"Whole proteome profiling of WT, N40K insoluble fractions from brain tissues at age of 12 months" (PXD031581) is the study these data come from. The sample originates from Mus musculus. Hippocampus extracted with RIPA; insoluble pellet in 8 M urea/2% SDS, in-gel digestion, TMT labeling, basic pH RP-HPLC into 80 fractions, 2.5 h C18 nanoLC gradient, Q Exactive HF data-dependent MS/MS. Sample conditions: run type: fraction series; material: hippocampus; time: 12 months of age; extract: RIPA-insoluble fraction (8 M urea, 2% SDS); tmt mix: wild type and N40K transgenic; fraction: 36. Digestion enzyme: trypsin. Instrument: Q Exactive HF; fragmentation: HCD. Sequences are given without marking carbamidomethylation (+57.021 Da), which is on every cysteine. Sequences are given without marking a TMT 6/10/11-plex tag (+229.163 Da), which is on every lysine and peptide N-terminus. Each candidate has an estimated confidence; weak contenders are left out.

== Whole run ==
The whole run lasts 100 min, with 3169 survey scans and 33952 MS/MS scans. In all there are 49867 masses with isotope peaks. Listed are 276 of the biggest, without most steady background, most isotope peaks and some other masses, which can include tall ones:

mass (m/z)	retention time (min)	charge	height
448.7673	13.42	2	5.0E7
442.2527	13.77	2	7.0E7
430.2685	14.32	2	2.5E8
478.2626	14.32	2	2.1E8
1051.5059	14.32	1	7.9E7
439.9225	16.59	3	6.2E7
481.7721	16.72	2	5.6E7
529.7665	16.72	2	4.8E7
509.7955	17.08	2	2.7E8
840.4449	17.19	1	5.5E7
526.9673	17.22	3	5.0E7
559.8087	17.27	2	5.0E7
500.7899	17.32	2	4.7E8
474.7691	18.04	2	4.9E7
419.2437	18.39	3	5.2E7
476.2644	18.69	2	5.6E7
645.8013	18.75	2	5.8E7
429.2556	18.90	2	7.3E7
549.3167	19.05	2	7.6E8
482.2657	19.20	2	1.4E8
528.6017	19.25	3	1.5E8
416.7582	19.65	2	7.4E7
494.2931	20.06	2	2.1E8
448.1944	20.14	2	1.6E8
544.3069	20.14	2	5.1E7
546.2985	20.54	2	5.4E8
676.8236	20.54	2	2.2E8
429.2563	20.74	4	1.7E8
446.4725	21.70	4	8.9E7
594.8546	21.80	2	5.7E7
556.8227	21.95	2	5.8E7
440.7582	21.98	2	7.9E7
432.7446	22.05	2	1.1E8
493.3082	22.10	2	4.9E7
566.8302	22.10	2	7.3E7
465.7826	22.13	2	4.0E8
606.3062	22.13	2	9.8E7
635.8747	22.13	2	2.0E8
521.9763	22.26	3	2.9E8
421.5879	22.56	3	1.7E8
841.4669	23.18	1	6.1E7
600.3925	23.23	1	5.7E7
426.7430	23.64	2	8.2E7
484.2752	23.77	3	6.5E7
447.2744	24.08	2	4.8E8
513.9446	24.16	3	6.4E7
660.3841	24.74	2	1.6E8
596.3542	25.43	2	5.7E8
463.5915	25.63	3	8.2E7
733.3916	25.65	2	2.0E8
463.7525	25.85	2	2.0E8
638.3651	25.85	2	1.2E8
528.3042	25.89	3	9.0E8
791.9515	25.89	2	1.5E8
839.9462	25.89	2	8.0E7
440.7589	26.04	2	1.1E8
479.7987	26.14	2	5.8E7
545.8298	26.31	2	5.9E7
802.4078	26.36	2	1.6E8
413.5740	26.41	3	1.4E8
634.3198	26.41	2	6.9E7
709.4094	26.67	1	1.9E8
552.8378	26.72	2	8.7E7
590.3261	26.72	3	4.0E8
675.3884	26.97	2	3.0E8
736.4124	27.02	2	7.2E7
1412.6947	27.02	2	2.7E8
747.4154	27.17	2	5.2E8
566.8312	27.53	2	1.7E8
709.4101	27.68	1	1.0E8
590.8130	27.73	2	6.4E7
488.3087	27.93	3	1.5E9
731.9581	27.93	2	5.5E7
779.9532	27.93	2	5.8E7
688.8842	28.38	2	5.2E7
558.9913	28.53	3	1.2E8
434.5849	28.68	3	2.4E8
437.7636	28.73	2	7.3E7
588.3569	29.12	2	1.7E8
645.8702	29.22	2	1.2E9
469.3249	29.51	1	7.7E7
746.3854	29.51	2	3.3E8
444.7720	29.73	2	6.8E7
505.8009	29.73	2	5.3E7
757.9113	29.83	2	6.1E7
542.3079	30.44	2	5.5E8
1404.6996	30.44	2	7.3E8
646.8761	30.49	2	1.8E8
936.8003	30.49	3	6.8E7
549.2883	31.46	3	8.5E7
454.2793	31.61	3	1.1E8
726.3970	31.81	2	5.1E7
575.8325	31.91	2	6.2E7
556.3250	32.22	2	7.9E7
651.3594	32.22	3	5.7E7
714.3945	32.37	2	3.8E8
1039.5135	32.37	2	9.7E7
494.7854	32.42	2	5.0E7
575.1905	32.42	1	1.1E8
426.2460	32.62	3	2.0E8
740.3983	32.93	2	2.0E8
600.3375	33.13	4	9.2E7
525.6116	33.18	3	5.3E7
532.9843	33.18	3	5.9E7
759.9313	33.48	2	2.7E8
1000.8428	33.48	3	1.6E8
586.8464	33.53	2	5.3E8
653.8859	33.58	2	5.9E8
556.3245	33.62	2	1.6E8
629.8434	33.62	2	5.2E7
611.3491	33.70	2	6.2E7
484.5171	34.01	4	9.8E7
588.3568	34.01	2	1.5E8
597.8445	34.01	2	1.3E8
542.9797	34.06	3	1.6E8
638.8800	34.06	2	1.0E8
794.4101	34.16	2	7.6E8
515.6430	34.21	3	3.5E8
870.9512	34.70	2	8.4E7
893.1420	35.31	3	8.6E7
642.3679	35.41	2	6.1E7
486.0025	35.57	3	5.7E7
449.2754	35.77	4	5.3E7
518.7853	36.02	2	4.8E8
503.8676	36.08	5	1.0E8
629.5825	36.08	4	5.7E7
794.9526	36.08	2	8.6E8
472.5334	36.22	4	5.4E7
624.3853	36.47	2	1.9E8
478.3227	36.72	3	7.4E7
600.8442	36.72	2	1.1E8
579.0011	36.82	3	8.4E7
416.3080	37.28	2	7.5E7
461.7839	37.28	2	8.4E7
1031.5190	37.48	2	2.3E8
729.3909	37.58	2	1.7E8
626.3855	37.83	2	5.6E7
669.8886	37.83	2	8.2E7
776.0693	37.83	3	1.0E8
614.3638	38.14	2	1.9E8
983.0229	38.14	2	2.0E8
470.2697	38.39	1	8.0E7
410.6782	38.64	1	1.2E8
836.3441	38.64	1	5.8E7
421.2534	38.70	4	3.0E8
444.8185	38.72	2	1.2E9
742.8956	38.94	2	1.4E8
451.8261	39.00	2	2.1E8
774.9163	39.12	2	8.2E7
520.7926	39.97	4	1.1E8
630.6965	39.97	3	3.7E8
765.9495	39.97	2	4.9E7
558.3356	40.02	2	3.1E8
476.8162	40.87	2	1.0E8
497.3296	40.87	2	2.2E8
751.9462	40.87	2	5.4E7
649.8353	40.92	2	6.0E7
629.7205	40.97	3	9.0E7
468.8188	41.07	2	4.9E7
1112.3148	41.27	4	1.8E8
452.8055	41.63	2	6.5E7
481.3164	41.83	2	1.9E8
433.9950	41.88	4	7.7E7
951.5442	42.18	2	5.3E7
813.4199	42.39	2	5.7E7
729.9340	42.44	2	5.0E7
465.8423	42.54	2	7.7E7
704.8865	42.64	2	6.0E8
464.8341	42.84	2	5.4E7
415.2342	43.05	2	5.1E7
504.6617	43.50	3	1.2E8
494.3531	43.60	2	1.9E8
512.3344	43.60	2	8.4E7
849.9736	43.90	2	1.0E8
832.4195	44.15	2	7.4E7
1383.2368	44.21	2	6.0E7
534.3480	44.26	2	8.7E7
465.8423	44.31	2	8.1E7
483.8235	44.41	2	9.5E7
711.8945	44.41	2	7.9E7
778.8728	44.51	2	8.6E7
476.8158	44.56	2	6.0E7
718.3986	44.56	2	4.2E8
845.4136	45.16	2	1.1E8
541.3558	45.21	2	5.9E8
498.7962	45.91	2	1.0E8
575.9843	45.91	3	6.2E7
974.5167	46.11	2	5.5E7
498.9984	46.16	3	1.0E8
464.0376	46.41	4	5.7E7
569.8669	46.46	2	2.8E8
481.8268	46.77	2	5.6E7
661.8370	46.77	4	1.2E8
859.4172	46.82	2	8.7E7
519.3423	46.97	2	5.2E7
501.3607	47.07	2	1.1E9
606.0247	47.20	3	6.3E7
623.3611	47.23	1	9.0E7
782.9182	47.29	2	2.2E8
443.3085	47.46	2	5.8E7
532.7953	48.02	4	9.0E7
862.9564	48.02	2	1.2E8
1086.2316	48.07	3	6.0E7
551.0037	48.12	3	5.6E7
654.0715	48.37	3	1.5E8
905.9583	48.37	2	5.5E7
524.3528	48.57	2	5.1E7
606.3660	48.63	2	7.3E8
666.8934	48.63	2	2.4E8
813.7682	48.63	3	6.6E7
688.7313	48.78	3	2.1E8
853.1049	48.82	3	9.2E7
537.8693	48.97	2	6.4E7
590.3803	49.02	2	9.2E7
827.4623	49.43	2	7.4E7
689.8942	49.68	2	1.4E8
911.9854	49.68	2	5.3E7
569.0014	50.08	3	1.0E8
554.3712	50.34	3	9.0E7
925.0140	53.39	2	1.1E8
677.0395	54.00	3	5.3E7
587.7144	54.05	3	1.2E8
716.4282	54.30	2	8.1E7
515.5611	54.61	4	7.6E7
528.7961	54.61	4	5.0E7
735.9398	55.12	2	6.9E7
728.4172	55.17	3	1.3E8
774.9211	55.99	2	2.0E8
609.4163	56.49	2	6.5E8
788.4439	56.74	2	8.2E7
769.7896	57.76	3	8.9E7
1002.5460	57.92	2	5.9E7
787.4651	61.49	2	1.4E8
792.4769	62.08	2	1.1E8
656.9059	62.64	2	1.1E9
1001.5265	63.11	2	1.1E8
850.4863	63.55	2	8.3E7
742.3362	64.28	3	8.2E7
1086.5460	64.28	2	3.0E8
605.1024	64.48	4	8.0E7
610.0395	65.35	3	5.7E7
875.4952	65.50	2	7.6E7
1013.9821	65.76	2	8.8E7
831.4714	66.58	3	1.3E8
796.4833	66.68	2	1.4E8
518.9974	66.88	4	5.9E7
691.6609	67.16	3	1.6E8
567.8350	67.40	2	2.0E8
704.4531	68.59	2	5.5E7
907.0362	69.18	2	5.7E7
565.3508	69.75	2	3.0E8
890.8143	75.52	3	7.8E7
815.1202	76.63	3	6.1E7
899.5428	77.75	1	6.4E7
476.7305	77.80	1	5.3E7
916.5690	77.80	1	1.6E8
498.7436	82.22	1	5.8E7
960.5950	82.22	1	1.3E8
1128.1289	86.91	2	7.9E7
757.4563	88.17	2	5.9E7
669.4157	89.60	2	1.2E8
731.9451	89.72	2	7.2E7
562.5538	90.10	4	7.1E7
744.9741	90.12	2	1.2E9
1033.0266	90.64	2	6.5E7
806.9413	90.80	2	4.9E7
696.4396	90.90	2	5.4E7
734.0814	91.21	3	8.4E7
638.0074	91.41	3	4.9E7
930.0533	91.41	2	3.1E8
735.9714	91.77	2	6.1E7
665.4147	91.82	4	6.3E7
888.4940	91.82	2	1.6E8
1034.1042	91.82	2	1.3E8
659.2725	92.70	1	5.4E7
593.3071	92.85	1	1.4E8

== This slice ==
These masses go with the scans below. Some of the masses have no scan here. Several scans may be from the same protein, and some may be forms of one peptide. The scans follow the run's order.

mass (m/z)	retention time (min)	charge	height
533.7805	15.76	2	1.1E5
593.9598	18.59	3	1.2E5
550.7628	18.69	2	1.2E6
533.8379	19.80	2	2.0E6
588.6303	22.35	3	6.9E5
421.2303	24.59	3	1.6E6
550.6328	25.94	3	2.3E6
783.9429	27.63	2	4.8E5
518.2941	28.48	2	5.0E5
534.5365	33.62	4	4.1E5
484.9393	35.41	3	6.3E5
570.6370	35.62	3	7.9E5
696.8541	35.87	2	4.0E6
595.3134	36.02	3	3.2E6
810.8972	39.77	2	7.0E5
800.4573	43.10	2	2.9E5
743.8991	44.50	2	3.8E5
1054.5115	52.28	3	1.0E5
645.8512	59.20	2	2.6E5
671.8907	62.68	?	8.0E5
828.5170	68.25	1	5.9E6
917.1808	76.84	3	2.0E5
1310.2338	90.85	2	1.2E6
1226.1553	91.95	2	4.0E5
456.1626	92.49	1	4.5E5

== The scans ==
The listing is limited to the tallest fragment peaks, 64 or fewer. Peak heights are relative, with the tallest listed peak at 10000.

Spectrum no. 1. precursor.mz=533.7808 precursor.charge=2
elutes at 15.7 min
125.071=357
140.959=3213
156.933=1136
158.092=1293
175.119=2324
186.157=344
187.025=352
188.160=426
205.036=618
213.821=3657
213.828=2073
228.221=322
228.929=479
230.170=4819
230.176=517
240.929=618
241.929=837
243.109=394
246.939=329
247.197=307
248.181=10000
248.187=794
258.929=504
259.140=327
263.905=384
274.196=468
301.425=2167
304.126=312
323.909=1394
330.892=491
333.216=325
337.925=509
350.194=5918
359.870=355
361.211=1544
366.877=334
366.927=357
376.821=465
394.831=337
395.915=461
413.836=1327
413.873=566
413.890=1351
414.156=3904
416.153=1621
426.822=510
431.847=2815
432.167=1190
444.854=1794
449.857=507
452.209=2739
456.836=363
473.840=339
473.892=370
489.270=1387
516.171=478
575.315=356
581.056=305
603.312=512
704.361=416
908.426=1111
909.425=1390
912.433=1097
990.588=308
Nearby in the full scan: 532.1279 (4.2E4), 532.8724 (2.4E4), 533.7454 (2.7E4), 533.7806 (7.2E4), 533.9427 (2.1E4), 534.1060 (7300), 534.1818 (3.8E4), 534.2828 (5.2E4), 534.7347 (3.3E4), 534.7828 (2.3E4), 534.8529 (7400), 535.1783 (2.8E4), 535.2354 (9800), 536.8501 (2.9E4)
Match: MQNTSTR 55%
Ions assigned:
175.119 → y1+
361.211 → b1+
489.270 → b2+
603.312 → b3+
704.361 → b4+
158.092 → y1-NH3+
259.140 → y2-NH3+
333.216 → a1+
575.315 → a3+
230.170 → whole tag

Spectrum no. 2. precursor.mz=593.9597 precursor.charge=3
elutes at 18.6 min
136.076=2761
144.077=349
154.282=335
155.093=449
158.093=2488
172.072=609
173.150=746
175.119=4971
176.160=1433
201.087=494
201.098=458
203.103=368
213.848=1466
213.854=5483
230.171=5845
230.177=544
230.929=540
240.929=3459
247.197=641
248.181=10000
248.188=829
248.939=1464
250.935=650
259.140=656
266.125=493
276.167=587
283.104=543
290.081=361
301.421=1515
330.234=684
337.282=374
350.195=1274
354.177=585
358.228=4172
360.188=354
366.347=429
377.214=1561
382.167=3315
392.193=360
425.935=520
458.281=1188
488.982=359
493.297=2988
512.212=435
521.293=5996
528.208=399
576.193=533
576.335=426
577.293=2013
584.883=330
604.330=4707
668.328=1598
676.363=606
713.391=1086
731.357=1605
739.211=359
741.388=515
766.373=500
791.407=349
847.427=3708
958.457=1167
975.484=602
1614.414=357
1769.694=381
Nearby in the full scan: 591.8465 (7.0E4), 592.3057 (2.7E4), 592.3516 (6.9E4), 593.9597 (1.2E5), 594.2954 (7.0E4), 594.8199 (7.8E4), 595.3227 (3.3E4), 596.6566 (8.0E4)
Match: QYM[+15.9949]HQGNVAETTR 99%
Ions assigned:
175.119 → y1+
276.167 → y2+
377.214 → y3+
577.293 → y5+
676.363 → y6+
847.427 → y8+
975.484 → y9+
358.228 → b1+
521.293 → b2+
668.328 → b3+
158.093 → y1-NH3+
259.140 → y2-NH3+
360.188 → y3-NH3+
958.457 → y9-NH3+
604.330 → b3-CH4SO+
741.388 → b4-CH4SO+
330.234 → a1+
493.297 → a2+
136.076 → imm. Y
230.171 → whole tag

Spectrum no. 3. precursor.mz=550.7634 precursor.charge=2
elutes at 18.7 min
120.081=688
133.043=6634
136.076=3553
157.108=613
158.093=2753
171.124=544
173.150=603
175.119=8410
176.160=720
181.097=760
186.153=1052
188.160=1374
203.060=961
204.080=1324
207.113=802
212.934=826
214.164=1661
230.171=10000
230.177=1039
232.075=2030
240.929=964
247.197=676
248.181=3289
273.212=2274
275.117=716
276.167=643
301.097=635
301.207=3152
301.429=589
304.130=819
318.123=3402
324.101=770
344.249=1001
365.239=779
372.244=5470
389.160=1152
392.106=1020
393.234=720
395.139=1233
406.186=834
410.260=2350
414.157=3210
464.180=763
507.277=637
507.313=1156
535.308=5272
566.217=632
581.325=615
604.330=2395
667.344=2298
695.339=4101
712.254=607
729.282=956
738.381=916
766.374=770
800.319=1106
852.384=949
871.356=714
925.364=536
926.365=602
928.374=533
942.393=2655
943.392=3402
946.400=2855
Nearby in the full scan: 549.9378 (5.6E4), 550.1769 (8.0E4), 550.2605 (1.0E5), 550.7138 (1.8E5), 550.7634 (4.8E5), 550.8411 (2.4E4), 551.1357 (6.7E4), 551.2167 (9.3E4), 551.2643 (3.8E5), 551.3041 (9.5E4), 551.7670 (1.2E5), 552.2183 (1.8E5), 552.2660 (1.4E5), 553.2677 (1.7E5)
Match: AAYCACR 99%
Ions assigned:
175.119 → y1+
406.186 → y3+
566.217 → y4+
729.282 → y5+
800.319 → y6+
301.207 → b1+
372.244 → b2+
535.308 → b3+
695.339 → b4+
766.374 → b5+
157.108 → y1-H2O+
158.093 → y1-NH3+
318.123 → y2-NH3+
389.160 → y3-NH3+
712.254 → y5-NH3+
273.212 → a1+
344.249 → a2+
507.313 → a3+
667.344 → a4+
738.381 → a5+
392.106 → CAC internal
395.139 → AYC internal
133.043 → imm. C(cam)
136.076 → imm. Y
230.171 → whole tag

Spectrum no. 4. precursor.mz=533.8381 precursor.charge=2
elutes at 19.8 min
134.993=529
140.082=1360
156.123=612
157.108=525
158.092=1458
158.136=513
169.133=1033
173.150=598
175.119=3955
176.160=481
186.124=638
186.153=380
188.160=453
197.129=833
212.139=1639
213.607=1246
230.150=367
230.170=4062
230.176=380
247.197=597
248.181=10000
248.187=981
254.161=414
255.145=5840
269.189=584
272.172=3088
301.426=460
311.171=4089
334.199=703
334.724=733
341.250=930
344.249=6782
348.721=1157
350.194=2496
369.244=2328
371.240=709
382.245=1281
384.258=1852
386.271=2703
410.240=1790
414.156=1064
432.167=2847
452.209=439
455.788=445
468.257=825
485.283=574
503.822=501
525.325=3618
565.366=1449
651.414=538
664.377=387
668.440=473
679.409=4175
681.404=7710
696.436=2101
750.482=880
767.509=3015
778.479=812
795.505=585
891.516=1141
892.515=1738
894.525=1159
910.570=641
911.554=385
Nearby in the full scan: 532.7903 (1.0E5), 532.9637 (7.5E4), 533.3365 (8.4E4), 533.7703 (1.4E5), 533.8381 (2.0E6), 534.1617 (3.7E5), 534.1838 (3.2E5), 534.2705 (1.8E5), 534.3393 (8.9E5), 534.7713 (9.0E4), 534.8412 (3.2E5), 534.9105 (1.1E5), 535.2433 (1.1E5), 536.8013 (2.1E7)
Match: RPVNVPR 99%
Ions assigned:
175.119 → y1+
272.172 → y2+
371.240 → y3+
485.283 → y4+
681.404 → y6+
386.271 → b1+
696.436 → b4+
348.721 → b4++
795.505 → b5+
157.108 → y1-H2O+
158.092 → y1-NH3+
254.161 → y2-H2O+
255.145 → y2-NH3+
468.257 → y4-NH3+
664.377 → y6-NH3+
565.366 → b3-NH3+
679.409 → b4-NH3+
778.479 → b5-NH3+
668.440 → a4+
767.509 → a5+
525.325 → prec-NH3++
311.171 → PVN internal
410.240 → PVNV internal
230.170 → whole tag

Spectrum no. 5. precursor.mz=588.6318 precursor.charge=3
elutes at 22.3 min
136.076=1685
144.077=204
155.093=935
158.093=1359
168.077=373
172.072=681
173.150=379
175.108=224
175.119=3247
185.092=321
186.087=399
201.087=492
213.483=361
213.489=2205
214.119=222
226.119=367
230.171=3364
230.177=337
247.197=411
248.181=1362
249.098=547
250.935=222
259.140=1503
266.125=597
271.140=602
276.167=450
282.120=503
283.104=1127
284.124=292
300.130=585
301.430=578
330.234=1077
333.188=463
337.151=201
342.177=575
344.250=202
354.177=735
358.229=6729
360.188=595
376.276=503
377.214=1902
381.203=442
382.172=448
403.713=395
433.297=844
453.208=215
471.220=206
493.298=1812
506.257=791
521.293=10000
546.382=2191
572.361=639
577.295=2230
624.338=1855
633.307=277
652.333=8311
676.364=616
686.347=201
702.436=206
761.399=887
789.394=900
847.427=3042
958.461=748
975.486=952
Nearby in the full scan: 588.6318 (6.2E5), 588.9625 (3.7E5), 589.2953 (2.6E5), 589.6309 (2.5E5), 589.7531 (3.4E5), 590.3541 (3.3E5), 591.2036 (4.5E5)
Against scan 2, the neutral mass is about 15.98 Da lighter. Shared peaks include that scan's b2+, y1+, y2+, y3+, y5+, y6+, y8+ and y9+. Moved by the same mass: that scan's b3+ to 652.333.
Match: QYMHQGNVAETTR 99%
Ions assigned:
175.119 → y1+
276.167 → y2+
377.214 → y3+
506.257 → y4+
577.295 → y5+
676.364 → y6+
847.427 → y8+
975.486 → y9+
358.229 → b1+
521.293 → b2+
652.333 → b3+
789.394 → b4+
158.093 → y1-NH3+
259.140 → y2-NH3+
360.188 → y3-NH3+
958.461 → y9-NH3+
330.234 → a1+
493.298 → a2+
624.338 → a3+
761.399 → a4+
144.077 → GN-CO internal
172.072 → GN internal
186.087 → QG internal
201.087 → AE internal
214.119 → NV internal
266.125 → HQ internal
271.140 → GNV internal
300.130 → QGN internal
342.177 → GNVA internal
136.076 → imm. Y
230.171 → whole tag

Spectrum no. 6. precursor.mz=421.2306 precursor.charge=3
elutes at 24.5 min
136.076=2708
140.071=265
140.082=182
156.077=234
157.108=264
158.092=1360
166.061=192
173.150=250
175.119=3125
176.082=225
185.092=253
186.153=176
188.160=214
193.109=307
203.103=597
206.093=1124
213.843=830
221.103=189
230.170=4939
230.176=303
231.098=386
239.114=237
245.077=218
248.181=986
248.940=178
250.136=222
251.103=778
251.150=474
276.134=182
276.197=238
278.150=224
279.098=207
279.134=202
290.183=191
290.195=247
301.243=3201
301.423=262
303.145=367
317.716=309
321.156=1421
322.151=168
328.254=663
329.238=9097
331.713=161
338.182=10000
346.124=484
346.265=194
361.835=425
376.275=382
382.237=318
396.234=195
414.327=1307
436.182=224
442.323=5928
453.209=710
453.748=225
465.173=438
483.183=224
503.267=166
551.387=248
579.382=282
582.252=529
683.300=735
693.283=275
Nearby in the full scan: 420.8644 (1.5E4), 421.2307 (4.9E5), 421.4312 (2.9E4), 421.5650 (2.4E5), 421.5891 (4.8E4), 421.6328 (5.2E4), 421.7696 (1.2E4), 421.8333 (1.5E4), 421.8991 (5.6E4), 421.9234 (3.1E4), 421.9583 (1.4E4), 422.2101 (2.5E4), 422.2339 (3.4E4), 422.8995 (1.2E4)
Match: VIHTEDYR 99%
Ions assigned:
175.119 → y1+
338.182 → y2+
453.209 → y3+
582.252 → y4+
683.300 → y5+
329.238 → b1+
442.323 → b2+
579.382 → b3+
290.195 → b3++
157.108 → y1-H2O+
158.092 → y1-NH3+
321.156 → y2-NH3+
436.182 → y3-NH3+
331.713 → b4-H2O++
396.234 → b5-H2O++
453.748 → b6-H2O++
301.243 → a1+
414.327 → a2+
551.387 → a3+
203.103 → TE-CO internal
221.103 → HT-H2O internal
231.098 → TE internal
239.114 → HT internal
245.077 → ED internal
251.103 → DY-CO internal
251.150 → IH internal
279.098 → DY internal
346.124 → TED internal
483.183 → HTED internal
136.076 → imm. Y
230.170 → whole tag

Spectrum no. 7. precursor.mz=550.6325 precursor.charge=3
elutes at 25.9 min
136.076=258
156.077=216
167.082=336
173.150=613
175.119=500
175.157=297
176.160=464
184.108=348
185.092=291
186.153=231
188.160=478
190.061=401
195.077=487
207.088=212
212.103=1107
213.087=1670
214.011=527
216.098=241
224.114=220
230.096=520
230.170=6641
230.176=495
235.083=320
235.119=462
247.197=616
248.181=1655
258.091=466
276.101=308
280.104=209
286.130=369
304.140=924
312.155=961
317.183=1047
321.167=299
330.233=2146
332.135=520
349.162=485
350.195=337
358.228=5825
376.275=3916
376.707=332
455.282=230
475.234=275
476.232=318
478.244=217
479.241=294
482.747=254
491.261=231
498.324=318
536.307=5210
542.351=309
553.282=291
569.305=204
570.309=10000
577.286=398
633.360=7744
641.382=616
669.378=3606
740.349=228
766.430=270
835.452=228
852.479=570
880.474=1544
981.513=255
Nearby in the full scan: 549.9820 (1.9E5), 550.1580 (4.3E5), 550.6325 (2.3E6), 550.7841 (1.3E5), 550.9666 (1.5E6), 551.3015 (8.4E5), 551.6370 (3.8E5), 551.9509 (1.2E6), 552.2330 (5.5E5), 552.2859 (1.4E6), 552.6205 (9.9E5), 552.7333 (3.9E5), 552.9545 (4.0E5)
Match: QPDVPNHPCK 99%
Ions assigned:
376.275 → y1+
536.307 → y2+
633.360 → y3+
317.183 → y3++
981.513 → y6+
491.261 → y6++
358.228 → b1+
455.282 → b2+
570.309 → b3+
669.378 → b4+
766.430 → b5+
880.474 → b6+
482.747 → y6-NH3++
553.282 → b3-NH3+
330.233 → a1+
641.382 → a4+
852.479 → a6+
184.108 → PN-CO internal
185.092 → PD-CO internal
212.103 → PN internal
213.087 → PD internal
230.096 → PC-CO internal
235.119 → HP internal
258.091 → PC internal
312.155 → PDV internal
349.162 → PNH internal
230.170 → whole tag

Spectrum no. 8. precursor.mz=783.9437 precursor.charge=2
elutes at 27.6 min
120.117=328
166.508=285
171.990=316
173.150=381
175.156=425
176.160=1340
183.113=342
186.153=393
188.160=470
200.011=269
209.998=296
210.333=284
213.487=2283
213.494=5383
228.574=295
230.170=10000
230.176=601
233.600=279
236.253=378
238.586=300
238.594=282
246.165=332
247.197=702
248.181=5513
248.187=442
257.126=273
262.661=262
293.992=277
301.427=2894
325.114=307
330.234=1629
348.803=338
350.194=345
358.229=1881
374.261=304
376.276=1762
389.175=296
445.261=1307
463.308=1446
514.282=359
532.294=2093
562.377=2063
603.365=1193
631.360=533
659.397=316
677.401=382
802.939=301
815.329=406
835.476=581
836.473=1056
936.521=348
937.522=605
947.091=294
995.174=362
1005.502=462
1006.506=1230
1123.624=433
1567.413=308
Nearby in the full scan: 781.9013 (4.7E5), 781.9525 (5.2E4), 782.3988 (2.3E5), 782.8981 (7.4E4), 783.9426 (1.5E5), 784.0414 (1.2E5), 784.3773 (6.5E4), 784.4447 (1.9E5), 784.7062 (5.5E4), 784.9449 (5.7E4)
Match: QSSVTGTDVSK 99%
Ions assigned:
376.276 → y1+
463.308 → y2+
562.377 → y3+
677.401 → y4+
835.476 → y6+
936.521 → y7+
358.229 → b1+
445.261 → b2+
532.294 → b3+
631.360 → b4+
1005.502 → b8+
659.397 → y4-H2O+
514.282 → b3-H2O+
330.234 → a1+
603.365 → a4+
230.170 → whole tag

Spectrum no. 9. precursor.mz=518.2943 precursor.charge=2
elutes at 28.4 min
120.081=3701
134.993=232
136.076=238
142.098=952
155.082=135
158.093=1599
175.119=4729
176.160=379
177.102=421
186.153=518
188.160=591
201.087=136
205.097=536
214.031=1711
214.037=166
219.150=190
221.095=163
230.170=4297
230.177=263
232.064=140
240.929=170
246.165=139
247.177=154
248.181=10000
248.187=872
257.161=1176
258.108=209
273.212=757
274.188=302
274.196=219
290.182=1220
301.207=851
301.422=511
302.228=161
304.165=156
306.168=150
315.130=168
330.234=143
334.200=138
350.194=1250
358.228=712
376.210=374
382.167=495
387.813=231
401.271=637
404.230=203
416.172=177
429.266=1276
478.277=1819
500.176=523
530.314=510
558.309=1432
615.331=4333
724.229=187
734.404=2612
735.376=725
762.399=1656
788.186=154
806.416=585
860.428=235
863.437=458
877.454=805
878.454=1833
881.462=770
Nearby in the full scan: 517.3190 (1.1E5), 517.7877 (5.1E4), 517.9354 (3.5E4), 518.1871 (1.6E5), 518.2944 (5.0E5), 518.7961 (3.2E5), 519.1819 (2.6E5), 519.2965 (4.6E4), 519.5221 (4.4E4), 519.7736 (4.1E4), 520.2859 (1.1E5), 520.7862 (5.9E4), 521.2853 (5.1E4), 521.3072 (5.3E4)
Match: AGAEGFVR 99%
Ions assigned:
175.119 → y1+
274.188 → y2+
478.277 → y4+
304.165 → y5++
735.376 → y7+
301.207 → b1+
358.228 → b2+
429.266 → b3+
558.309 → b4+
615.331 → b5+
762.399 → b6+
158.093 → y1-NH3+
257.161 → y2-NH3+
404.230 → y3-NH3+
273.212 → a1+
330.234 → a2+
401.271 → a3+
530.314 → a4+
734.404 → a6+
177.102 → GF-CO internal
201.087 → AE internal
205.097 → GF internal
258.108 → GAE internal
315.130 → GAEG internal
120.081 → imm. F
230.170 → whole tag

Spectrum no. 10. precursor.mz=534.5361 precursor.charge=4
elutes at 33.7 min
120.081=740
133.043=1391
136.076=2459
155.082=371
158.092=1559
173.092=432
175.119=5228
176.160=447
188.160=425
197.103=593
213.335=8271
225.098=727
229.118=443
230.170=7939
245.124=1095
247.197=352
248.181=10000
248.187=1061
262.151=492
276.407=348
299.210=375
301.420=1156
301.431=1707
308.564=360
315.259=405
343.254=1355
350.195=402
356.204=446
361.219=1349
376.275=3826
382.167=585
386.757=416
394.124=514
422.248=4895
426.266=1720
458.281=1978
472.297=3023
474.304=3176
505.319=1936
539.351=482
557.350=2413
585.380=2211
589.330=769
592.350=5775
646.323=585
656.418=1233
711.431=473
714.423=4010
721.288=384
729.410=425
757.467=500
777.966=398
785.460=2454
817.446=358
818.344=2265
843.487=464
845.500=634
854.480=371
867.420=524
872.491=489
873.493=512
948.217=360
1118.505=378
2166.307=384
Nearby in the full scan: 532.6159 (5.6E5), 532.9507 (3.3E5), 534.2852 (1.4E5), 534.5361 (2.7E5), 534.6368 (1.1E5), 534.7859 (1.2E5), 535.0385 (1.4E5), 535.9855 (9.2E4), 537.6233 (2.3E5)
Match: RGLTADPGNRYDDIVSR isolated at M+1 90%
Ions assigned:
175.119 → y1+
262.151 → y2+
361.219 → y3+
474.304 → y4+
589.330 → y5+
867.420 → y7+
646.323 → y11++
843.487 → b6+
422.248 → b6++
158.092 → y1-NH3+
245.124 → y2-NH3+
426.266 → b2-NH3+
539.351 → b3-NH3+
711.431 → b5-NH3+
394.124 → YDD internal
136.076 → imm. Y
230.170 → whole tag

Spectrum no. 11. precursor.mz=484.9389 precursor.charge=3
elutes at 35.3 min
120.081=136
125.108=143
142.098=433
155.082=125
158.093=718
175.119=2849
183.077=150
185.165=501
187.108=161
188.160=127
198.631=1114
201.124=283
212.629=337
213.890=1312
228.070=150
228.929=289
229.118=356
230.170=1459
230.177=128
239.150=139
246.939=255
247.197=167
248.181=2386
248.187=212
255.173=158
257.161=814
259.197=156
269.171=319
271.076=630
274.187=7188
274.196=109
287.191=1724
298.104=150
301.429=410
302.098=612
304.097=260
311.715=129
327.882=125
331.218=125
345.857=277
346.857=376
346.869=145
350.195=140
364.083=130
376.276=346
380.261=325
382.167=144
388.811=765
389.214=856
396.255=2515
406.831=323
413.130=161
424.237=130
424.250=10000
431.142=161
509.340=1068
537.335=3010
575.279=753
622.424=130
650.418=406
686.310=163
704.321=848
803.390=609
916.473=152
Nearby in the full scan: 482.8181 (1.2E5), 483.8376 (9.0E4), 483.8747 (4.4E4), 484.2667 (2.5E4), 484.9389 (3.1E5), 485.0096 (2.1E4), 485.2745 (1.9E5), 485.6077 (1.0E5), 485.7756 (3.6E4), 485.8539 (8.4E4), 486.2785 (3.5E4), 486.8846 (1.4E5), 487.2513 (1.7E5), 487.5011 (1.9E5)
Match: GHLLVEADDVR 99%
Ions assigned:
175.119 → y1+
274.187 → y2+
389.214 → y3+
575.279 → y5+
704.321 → y6+
803.390 → y7+
916.473 → y8+
287.191 → b1+
424.250 → b2+
212.629 → b2++
537.335 → b3+
269.171 → b3++
650.418 → b4+
158.093 → y1-NH3+
257.161 → y2-NH3+
686.310 → y6-H2O+
259.197 → a1+
396.255 → a2+
509.340 → a3+
622.424 → a4+
201.124 → VE-CO internal
229.118 → VE internal
302.098 → ADD internal
431.142 → EADD internal
230.170 → whole tag

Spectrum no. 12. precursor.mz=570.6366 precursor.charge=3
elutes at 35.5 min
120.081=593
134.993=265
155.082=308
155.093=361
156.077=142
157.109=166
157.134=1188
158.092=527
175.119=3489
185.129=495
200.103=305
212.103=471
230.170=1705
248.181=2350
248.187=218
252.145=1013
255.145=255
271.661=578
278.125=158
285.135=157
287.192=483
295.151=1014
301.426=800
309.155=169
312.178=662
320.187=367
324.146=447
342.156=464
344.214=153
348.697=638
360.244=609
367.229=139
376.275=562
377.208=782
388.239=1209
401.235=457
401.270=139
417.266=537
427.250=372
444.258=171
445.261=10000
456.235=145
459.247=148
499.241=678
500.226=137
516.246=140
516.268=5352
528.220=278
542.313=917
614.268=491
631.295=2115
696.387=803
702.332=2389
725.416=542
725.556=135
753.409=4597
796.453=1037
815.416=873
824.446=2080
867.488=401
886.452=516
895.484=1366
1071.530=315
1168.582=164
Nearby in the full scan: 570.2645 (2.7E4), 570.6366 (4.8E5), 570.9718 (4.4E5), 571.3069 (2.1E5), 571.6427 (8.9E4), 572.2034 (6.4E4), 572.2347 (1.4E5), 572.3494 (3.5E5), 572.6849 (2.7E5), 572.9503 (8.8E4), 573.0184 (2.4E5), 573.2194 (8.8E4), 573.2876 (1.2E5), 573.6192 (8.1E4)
Match: GTGPPGGAALADGFHR 99%
Ions assigned:
175.119 → y1+
312.178 → y2+
459.247 → y3+
516.268 → y4+
631.295 → y5+
702.332 → y6+
815.416 → y7+
886.452 → y8+
1071.530 → y11+
1168.582 → y12+
287.192 → b1+
388.239 → b2+
445.261 → b3+
542.313 → b4+
696.387 → b6+
753.409 → b7+
824.446 → b8+
895.484 → b9+
157.109 → y1-H2O+
158.092 → y1-NH3+
295.151 → y2-NH3+
499.241 → y4-NH3+
614.268 → y5-NH3+
427.250 → b3-H2O+
360.244 → a2+
417.266 → a3+
725.416 → a7+
796.453 → a8+
867.488 → a9+
155.082 → GP internal
157.134 → AL-CO internal
185.129 → AL internal
200.103 → GAA internal
212.103 → PGG internal
285.135 → FH internal
309.155 → GPPG internal
342.156 → GFH internal
120.081 → imm. F
230.170 → whole tag

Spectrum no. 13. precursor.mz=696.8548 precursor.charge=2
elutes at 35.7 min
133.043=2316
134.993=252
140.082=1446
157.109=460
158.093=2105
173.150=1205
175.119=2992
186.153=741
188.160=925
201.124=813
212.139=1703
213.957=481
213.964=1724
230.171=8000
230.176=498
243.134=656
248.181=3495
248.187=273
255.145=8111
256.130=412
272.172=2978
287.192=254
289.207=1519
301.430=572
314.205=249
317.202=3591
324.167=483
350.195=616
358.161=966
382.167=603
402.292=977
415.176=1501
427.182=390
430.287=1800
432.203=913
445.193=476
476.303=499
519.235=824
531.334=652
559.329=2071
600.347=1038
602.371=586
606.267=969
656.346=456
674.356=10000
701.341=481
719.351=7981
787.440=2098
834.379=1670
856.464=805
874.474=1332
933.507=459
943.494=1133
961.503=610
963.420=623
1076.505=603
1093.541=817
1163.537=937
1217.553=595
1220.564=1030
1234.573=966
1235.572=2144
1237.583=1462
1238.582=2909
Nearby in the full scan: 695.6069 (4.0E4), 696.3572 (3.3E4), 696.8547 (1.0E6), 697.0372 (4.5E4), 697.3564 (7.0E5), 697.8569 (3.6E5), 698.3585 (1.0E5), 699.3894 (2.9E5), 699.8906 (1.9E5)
Match: SLEDLSSCPR 99%
Ions assigned:
175.119 → y1+
272.172 → y2+
432.203 → y3+
519.235 → y4+
606.267 → y5+
719.351 → y6+
834.379 → y7+
963.420 → y8+
1076.505 → y9+
317.202 → b1+
430.287 → b2+
559.329 → b3+
674.356 → b4+
787.440 → b5+
874.474 → b6+
961.503 → b7+
157.109 → y1-H2O+
158.093 → y1-NH3+
255.145 → y2-NH3+
415.176 → y3-NH3+
701.341 → y6-H2O+
656.346 → b4-H2O+
856.464 → b6-H2O+
943.494 → b7-H2O+
289.207 → a1+
402.292 → a2+
531.334 → a3+
933.507 → a7+
201.124 → LS internal
243.134 → LE internal
358.161 → LED internal
445.193 → EDLS internal
133.043 → imm. C(cam)
230.171 → whole tag

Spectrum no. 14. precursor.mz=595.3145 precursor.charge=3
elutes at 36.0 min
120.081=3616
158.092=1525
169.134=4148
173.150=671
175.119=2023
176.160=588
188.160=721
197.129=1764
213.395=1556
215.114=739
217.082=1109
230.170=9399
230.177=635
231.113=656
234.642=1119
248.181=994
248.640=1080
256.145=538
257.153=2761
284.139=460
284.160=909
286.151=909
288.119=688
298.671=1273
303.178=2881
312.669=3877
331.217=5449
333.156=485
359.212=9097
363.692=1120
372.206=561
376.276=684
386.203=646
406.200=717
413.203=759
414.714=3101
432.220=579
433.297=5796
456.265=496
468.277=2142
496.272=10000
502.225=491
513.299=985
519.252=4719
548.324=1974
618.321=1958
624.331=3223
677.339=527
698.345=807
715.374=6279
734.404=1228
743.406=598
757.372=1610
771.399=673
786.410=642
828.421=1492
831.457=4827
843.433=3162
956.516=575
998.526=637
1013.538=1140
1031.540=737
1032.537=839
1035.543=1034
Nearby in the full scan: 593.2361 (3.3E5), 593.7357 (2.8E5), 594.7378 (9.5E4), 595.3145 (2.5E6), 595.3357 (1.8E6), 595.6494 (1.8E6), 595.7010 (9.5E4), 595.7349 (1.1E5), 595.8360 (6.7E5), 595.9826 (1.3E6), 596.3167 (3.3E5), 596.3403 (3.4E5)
Match: EHQFGLGAPVSEAGR 99%
Ions assigned:
175.119 → y1+
303.178 → y3+
432.220 → y4+
519.252 → y5+
618.321 → y6+
715.374 → y7+
786.410 → y8+
843.433 → y9+
956.516 → y10+
1013.538 → y11+
359.212 → b1+
496.272 → b2+
248.640 → b2++
624.331 → b3+
312.669 → b3++
771.399 → b4+
386.203 → b4++
828.421 → b5+
414.714 → b5++
998.526 → b7+
158.092 → y1-NH3+
215.114 → y2-NH3+
286.151 → y3-NH3+
502.225 → y5-NH3+
698.345 → y7-NH3+
406.200 → b5-NH3++
331.217 → a1+
468.277 → a2+
743.406 → a4+
169.134 → PV-CO internal
197.129 → PV internal
217.082 → SE internal
284.160 → PVS internal
288.119 → SEA internal
333.156 → QFG internal
413.203 → PVSE internal
120.081 → imm. F
230.170 → whole tag

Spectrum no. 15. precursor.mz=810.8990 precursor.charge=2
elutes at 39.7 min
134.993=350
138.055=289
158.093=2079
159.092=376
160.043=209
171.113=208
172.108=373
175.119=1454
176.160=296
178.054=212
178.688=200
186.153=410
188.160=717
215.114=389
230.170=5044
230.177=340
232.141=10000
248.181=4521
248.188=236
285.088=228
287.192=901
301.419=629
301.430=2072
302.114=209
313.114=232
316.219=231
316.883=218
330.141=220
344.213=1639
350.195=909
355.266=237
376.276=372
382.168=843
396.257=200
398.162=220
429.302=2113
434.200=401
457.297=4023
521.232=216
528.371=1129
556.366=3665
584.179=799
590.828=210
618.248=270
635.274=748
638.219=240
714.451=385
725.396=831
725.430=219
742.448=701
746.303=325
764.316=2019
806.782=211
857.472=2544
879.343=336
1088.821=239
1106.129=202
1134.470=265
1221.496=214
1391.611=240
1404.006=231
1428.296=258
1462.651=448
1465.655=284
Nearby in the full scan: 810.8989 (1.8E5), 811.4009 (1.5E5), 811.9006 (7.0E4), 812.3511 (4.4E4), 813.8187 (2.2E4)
Match: GGLVWDENSSDGR 99%
Ions assigned:
175.119 → y1+
232.141 → y2+
434.200 → y4+
521.232 → y5+
635.274 → y6+
764.316 → y7+
879.343 → y8+
287.192 → b1+
344.213 → b2+
457.297 → b3+
556.366 → b4+
742.448 → b5+
857.472 → b6+
158.093 → y1-NH3+
215.114 → y2-NH3+
330.141 → y3-NH3+
618.248 → y6-NH3+
746.303 → y7-H2O+
316.219 → a2+
429.302 → a3+
528.371 → a4+
714.451 → a5+
171.113 → GL internal
302.114 → WD internal
159.092 → imm. W
230.170 → whole tag

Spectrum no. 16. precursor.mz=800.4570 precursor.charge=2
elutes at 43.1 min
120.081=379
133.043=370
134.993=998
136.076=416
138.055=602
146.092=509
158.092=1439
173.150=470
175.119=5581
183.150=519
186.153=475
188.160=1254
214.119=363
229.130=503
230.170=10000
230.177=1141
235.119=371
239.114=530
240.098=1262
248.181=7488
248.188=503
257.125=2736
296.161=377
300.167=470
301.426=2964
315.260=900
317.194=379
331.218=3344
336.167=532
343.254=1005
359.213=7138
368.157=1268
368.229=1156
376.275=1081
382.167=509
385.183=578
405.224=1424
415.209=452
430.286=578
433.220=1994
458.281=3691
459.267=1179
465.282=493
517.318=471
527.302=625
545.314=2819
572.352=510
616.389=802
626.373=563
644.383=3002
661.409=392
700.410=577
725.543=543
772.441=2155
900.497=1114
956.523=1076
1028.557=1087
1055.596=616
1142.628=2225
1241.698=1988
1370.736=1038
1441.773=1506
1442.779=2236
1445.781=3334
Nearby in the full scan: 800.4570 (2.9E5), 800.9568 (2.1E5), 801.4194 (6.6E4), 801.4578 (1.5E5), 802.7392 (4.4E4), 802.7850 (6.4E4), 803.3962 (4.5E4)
Match: EVSVQQQIAAAAR 99%
Ions assigned:
175.119 → y1+
317.194 → y3+
459.267 → y5+
572.352 → y6+
700.410 → y7+
956.523 → y9+
1055.596 → y10+
1142.628 → y11+
1241.698 → y12+
359.213 → b1+
458.281 → b2+
545.314 → b3+
644.383 → b4+
772.441 → b5+
900.497 → b6+
1028.557 → b7+
158.092 → y1-NH3+
229.130 → y2-NH3+
300.167 → y3-NH3+
527.302 → b3-H2O+
626.373 → b4-H2O+
331.218 → a1+
430.286 → a2+
517.318 → a3+
616.389 → a4+
214.119 → AAA internal
257.125 → QQ internal
385.183 → QQQ internal
230.170 → whole tag

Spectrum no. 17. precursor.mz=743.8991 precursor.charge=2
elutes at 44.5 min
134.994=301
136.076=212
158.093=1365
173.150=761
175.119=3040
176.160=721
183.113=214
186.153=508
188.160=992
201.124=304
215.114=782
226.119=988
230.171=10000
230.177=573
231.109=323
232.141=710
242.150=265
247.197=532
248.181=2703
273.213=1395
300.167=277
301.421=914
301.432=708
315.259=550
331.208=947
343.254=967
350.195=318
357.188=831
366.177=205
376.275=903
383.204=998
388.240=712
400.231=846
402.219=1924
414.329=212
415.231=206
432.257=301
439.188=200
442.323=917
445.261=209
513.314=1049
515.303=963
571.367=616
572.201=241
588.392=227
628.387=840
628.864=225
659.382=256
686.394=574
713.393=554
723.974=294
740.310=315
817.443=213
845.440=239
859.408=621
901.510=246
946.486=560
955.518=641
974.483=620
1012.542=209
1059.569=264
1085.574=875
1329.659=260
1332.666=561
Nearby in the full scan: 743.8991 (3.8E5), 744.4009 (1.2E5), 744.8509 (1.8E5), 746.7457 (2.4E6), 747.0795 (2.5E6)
Match: GDLIGCELPQR 99%
Ions assigned:
175.119 → y1+
400.231 → y3+
513.314 → y4+
859.408 → y7+
1085.574 → y9+
402.219 → b2+
515.303 → b3+
628.387 → b4+
845.440 → b6+
974.483 → b7+
158.093 → y1-NH3+
383.204 → y3-NH3+
817.443 → a6+
946.486 → a7+
230.171 → whole tag

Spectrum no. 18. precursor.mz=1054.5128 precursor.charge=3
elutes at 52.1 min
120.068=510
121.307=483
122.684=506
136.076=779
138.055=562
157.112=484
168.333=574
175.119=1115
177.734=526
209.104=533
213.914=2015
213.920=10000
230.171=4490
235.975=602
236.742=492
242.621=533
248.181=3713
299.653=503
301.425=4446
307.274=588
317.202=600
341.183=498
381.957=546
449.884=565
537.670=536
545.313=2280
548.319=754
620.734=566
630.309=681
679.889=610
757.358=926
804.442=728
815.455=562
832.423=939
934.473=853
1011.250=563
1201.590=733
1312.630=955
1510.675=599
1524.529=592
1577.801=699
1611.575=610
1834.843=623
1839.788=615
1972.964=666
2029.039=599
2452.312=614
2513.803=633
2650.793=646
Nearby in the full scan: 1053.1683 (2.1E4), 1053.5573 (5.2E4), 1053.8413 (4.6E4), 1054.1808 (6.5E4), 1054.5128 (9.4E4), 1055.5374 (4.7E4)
Match: not identified

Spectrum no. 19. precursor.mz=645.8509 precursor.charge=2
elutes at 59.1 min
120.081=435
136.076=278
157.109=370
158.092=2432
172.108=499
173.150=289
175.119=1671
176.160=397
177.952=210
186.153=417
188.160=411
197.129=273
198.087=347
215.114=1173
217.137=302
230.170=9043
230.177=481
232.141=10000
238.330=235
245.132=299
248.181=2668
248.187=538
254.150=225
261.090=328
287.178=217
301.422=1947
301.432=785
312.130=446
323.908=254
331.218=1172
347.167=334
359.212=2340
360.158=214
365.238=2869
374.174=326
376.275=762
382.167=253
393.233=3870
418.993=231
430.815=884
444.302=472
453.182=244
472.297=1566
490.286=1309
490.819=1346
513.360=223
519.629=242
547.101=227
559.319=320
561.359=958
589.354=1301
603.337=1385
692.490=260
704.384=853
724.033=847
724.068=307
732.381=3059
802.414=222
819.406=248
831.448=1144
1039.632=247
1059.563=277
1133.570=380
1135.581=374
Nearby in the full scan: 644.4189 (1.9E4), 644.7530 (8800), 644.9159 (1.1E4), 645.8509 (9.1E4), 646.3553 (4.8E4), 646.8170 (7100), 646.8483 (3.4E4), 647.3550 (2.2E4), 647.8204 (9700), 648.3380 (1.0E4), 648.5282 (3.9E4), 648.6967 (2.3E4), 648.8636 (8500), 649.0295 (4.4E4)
Match: EIMEVLDGR 99%
Ions assigned:
175.119 → y1+
232.141 → y2+
347.167 → y3+
559.319 → y5+
819.406 → y7+
359.212 → b1+
472.297 → b2+
603.337 → b3+
732.381 → b4+
831.448 → b5+
1059.563 → b7+
157.109 → y1-H2O+
158.092 → y1-NH3+
215.114 → y2-NH3+
331.218 → a1+
444.302 → a2+
704.384 → a4+
217.137 → IM-CO internal
245.132 → IM internal
261.090 → ME internal
360.158 → MEV internal
374.174 → IME internal
230.170 → whole tag

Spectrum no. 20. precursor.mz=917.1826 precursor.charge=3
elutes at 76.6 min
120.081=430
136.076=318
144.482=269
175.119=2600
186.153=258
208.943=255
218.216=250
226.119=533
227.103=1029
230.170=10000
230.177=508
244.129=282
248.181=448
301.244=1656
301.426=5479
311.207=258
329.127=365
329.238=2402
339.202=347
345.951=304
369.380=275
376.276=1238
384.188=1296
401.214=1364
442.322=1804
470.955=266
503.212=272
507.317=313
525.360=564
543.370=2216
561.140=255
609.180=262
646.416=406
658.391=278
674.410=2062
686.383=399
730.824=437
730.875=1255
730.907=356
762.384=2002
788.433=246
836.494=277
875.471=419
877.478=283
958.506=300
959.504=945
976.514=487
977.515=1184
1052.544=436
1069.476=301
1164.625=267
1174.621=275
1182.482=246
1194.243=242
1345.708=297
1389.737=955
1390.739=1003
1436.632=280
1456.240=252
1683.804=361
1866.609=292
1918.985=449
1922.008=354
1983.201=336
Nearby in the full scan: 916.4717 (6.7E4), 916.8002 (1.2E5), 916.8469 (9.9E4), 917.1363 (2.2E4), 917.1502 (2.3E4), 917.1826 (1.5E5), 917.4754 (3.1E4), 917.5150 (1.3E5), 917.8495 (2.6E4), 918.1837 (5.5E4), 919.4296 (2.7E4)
Match: VLTMPACKPQLTYTATLPER isolated at M+1 90%
Ions assigned:
175.119 → y1+
401.214 → y3+
686.383 → y6+
1164.625 → y10+
1389.737 → y12+
329.238 → b1+
442.322 → b2+
543.370 → b3+
674.410 → b4+
384.188 → y3-NH3+
525.360 → b3-H2O+
301.244 → a1+
646.416 → a4+
329.127 → PAC internal
339.202 → PQL internal
136.076 → imm. Y
230.170 → whole tag
1390.739 → y12+ isotope

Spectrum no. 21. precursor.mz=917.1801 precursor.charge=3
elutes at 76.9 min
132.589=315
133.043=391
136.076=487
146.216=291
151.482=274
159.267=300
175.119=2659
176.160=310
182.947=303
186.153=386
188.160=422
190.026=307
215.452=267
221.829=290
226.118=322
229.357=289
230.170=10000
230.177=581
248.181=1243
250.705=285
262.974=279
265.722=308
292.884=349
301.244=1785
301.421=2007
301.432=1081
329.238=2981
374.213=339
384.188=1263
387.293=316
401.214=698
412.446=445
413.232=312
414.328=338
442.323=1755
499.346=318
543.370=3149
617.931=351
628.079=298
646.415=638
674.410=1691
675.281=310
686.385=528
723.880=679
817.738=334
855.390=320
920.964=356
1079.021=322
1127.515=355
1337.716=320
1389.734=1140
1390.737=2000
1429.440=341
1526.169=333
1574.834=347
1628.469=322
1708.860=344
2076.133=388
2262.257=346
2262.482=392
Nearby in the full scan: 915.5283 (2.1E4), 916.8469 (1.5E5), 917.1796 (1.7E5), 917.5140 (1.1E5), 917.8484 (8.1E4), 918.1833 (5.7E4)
Match: VLTMPACKPQLTYTATLPER isolated at M+1 90%
Ions assigned:
175.119 → y1+
401.214 → y3+
686.385 → y6+
1389.734 → y12+
329.238 → b1+
442.323 → b2+
543.370 → b3+
674.410 → b4+
384.188 → y3-NH3+
301.244 → a1+
414.328 → a2+
646.415 → a4+
133.043 → imm. C(cam)
136.076 → imm. Y
230.170 → whole tag
1390.737 → y12+ isotope

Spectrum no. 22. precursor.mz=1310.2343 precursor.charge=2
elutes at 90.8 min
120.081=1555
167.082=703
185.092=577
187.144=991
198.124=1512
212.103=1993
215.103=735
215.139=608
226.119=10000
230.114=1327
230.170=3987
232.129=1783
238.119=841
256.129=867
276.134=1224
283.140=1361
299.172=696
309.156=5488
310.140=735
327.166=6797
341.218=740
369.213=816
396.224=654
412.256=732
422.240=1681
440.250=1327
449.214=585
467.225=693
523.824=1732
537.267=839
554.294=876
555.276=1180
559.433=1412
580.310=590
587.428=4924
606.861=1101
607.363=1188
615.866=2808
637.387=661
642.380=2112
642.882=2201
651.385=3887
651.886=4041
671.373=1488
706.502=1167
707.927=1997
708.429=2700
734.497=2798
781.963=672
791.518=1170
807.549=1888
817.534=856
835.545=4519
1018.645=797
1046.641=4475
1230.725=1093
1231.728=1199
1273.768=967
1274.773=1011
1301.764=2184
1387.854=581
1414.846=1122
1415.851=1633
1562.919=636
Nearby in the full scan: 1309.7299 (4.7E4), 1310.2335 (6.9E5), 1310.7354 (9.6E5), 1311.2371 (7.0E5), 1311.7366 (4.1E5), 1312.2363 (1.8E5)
Match: KFTPNPSAIFQTSAPQTLNV 90%
Ions assigned:
232.129 → y2+
671.373 → y6+
587.428 → b1+
734.497 → b2+
835.545 → b3+
1046.641 → b5+
1230.725 → b7+
1301.764 → b8+
1414.846 → b9+
215.103 → y2-NH3+
817.534 → b3-H2O+
559.433 → a1+
706.502 → a2+
807.549 → a3+
1018.645 → a5+
1273.768 → a8+
238.119 → PSA-H2O internal
256.129 → PSA internal
309.156 → PNP internal
327.166 → PQT internal
369.213 → PSAI internal
440.250 → PQTL internal
467.225 → PNPSA internal
554.294 → PQTLN internal
580.310 → PNPSAI internal
120.081 → imm. F
230.170 → whole tag
1231.728 → b7+ isotope
1274.773 → a8+ isotope
1415.851 → b9+ isotope

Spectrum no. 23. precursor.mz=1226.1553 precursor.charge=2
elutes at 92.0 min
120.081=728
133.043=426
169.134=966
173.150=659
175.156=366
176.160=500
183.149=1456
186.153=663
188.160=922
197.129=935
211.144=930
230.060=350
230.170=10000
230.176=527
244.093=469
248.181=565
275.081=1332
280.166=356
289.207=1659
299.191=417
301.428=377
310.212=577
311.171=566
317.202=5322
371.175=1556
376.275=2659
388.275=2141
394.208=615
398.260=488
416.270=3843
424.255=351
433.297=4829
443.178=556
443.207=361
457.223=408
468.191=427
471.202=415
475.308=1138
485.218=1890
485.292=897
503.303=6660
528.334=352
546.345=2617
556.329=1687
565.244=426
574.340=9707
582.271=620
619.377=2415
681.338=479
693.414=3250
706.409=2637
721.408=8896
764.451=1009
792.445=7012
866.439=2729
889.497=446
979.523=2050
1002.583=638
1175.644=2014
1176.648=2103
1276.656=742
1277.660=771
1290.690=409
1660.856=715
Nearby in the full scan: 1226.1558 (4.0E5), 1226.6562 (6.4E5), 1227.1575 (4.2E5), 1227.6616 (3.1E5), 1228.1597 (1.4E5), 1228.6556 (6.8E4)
Match: SVSAFAPICNPVLCSWGK 99%
Ions assigned:
376.275 → y1+
433.297 → y2+
619.377 → y3+
706.409 → y4+
866.439 → y5+
979.523 → y6+
1175.644 → y8+
317.202 → b1+
416.270 → b2+
503.303 → b3+
574.340 → b4+
721.408 → b5+
792.445 → b6+
889.497 → b7+
1002.583 → b8+
1276.656 → b10+
398.260 → b2-H2O+
485.292 → b3-H2O+
556.329 → b4-H2O+
289.207 → a1+
388.275 → a2+
475.308 → a3+
546.345 → a4+
693.414 → a5+
764.451 → a6+
169.134 → PV-CO internal
183.149 → PI-CO internal
197.129 → PV internal
211.144 → PI internal
275.081 → CN internal
310.212 → PVL internal
311.171 → NPV internal
371.175 → PIC internal
424.255 → NPVL internal
471.202 → CNPV internal
485.218 → PICN internal
582.271 → PICNP internal
681.338 → PICNPV internal
120.081 → imm. F
133.043 → imm. C(cam)
230.170 → whole tag
1176.648 → y8+ isotope
1277.660 → b10+ isotope

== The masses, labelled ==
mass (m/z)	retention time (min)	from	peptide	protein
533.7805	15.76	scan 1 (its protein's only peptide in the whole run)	MQNTSTR (uncertain)	Usp54, if the peptide is right (rests on one peptide)
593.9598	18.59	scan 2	QYM[+15.9949]HQGNVAETTR	Cc2d1b
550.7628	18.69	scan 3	AAYCACR	Lrp1
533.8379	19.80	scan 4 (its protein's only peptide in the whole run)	RPVNVPR	Frrs1l (rests on one peptide)
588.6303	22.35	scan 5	QYMHQGNVAETTR	Cc2d1b
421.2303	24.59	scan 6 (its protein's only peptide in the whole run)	VIHTEDYR	Ptpn5 (rests on one peptide)
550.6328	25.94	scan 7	QPDVPNHPCK	Lrp1
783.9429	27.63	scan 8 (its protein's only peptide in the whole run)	QSSVTGTDVSK	Arhgap20 (rests on one peptide)
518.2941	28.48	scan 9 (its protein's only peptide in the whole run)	AGAEGFVR	Htatip2 (rests on one peptide)
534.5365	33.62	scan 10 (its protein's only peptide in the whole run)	RGLTADPGNRYDDIVSR isolated at M+1	Adamtsl1 (rests on one peptide)
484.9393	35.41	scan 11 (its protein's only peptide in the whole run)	GHLLVEADDVR	Trim8 (rests on one peptide)
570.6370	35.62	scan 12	GTGPPGGAALADGFHR	Grin2d
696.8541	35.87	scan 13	SLEDLSSCPR	Grin2d
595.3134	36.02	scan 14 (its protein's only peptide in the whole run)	EHQFGLGAPVSEAGR	Tsga10 (rests on one peptide)
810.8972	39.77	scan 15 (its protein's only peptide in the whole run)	GGLVWDENSSDGR	Clk3 (rests on one peptide)
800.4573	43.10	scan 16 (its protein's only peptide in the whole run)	EVSVQQQIAAAAR	Ccdc120 (rests on one peptide)
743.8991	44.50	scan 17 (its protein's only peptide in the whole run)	GDLIGCELPQR	Kcnh3 (rests on one peptide)
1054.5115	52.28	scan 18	unknown	-
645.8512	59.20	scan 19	EIMEVLDGR	Cc2d1b
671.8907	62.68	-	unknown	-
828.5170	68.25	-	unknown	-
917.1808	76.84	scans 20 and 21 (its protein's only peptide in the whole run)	VLTMPACKPQLTYTATLPER isolated at M+1	Usp54 (rests on one peptide)
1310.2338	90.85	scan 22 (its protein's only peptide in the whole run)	KFTPNPSAIFQTSAPQTLNV	Map6d1 (rests on one peptide)
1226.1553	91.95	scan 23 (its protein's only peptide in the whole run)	SVSAFAPICNPVLCSWGK	Esd (rests on one peptide)
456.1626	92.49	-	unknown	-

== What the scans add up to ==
- Scans 2, 5 and 19: 2 peptides of Coiled-coil and C2 domain-containing protein 1B (Cc2d1b, Q8BRN9). These scans cover residues 630-642 and 803-811 of its 848 residues.
- Scans 3 and 7: 2 peptides of Prolow-density lipoprotein receptor-related protein 1 (Lrp1, Q91ZX7). These scans cover residues 3287-3296 and 3805-3811 of its 4545 residues.
- Scans 12 and 13: 2 peptides of Glutamate receptor ionotropic, NMDA 2D (Grin2d, Q03391). These scans cover residues 945-960 and 1258-1267 of its 1323 residues.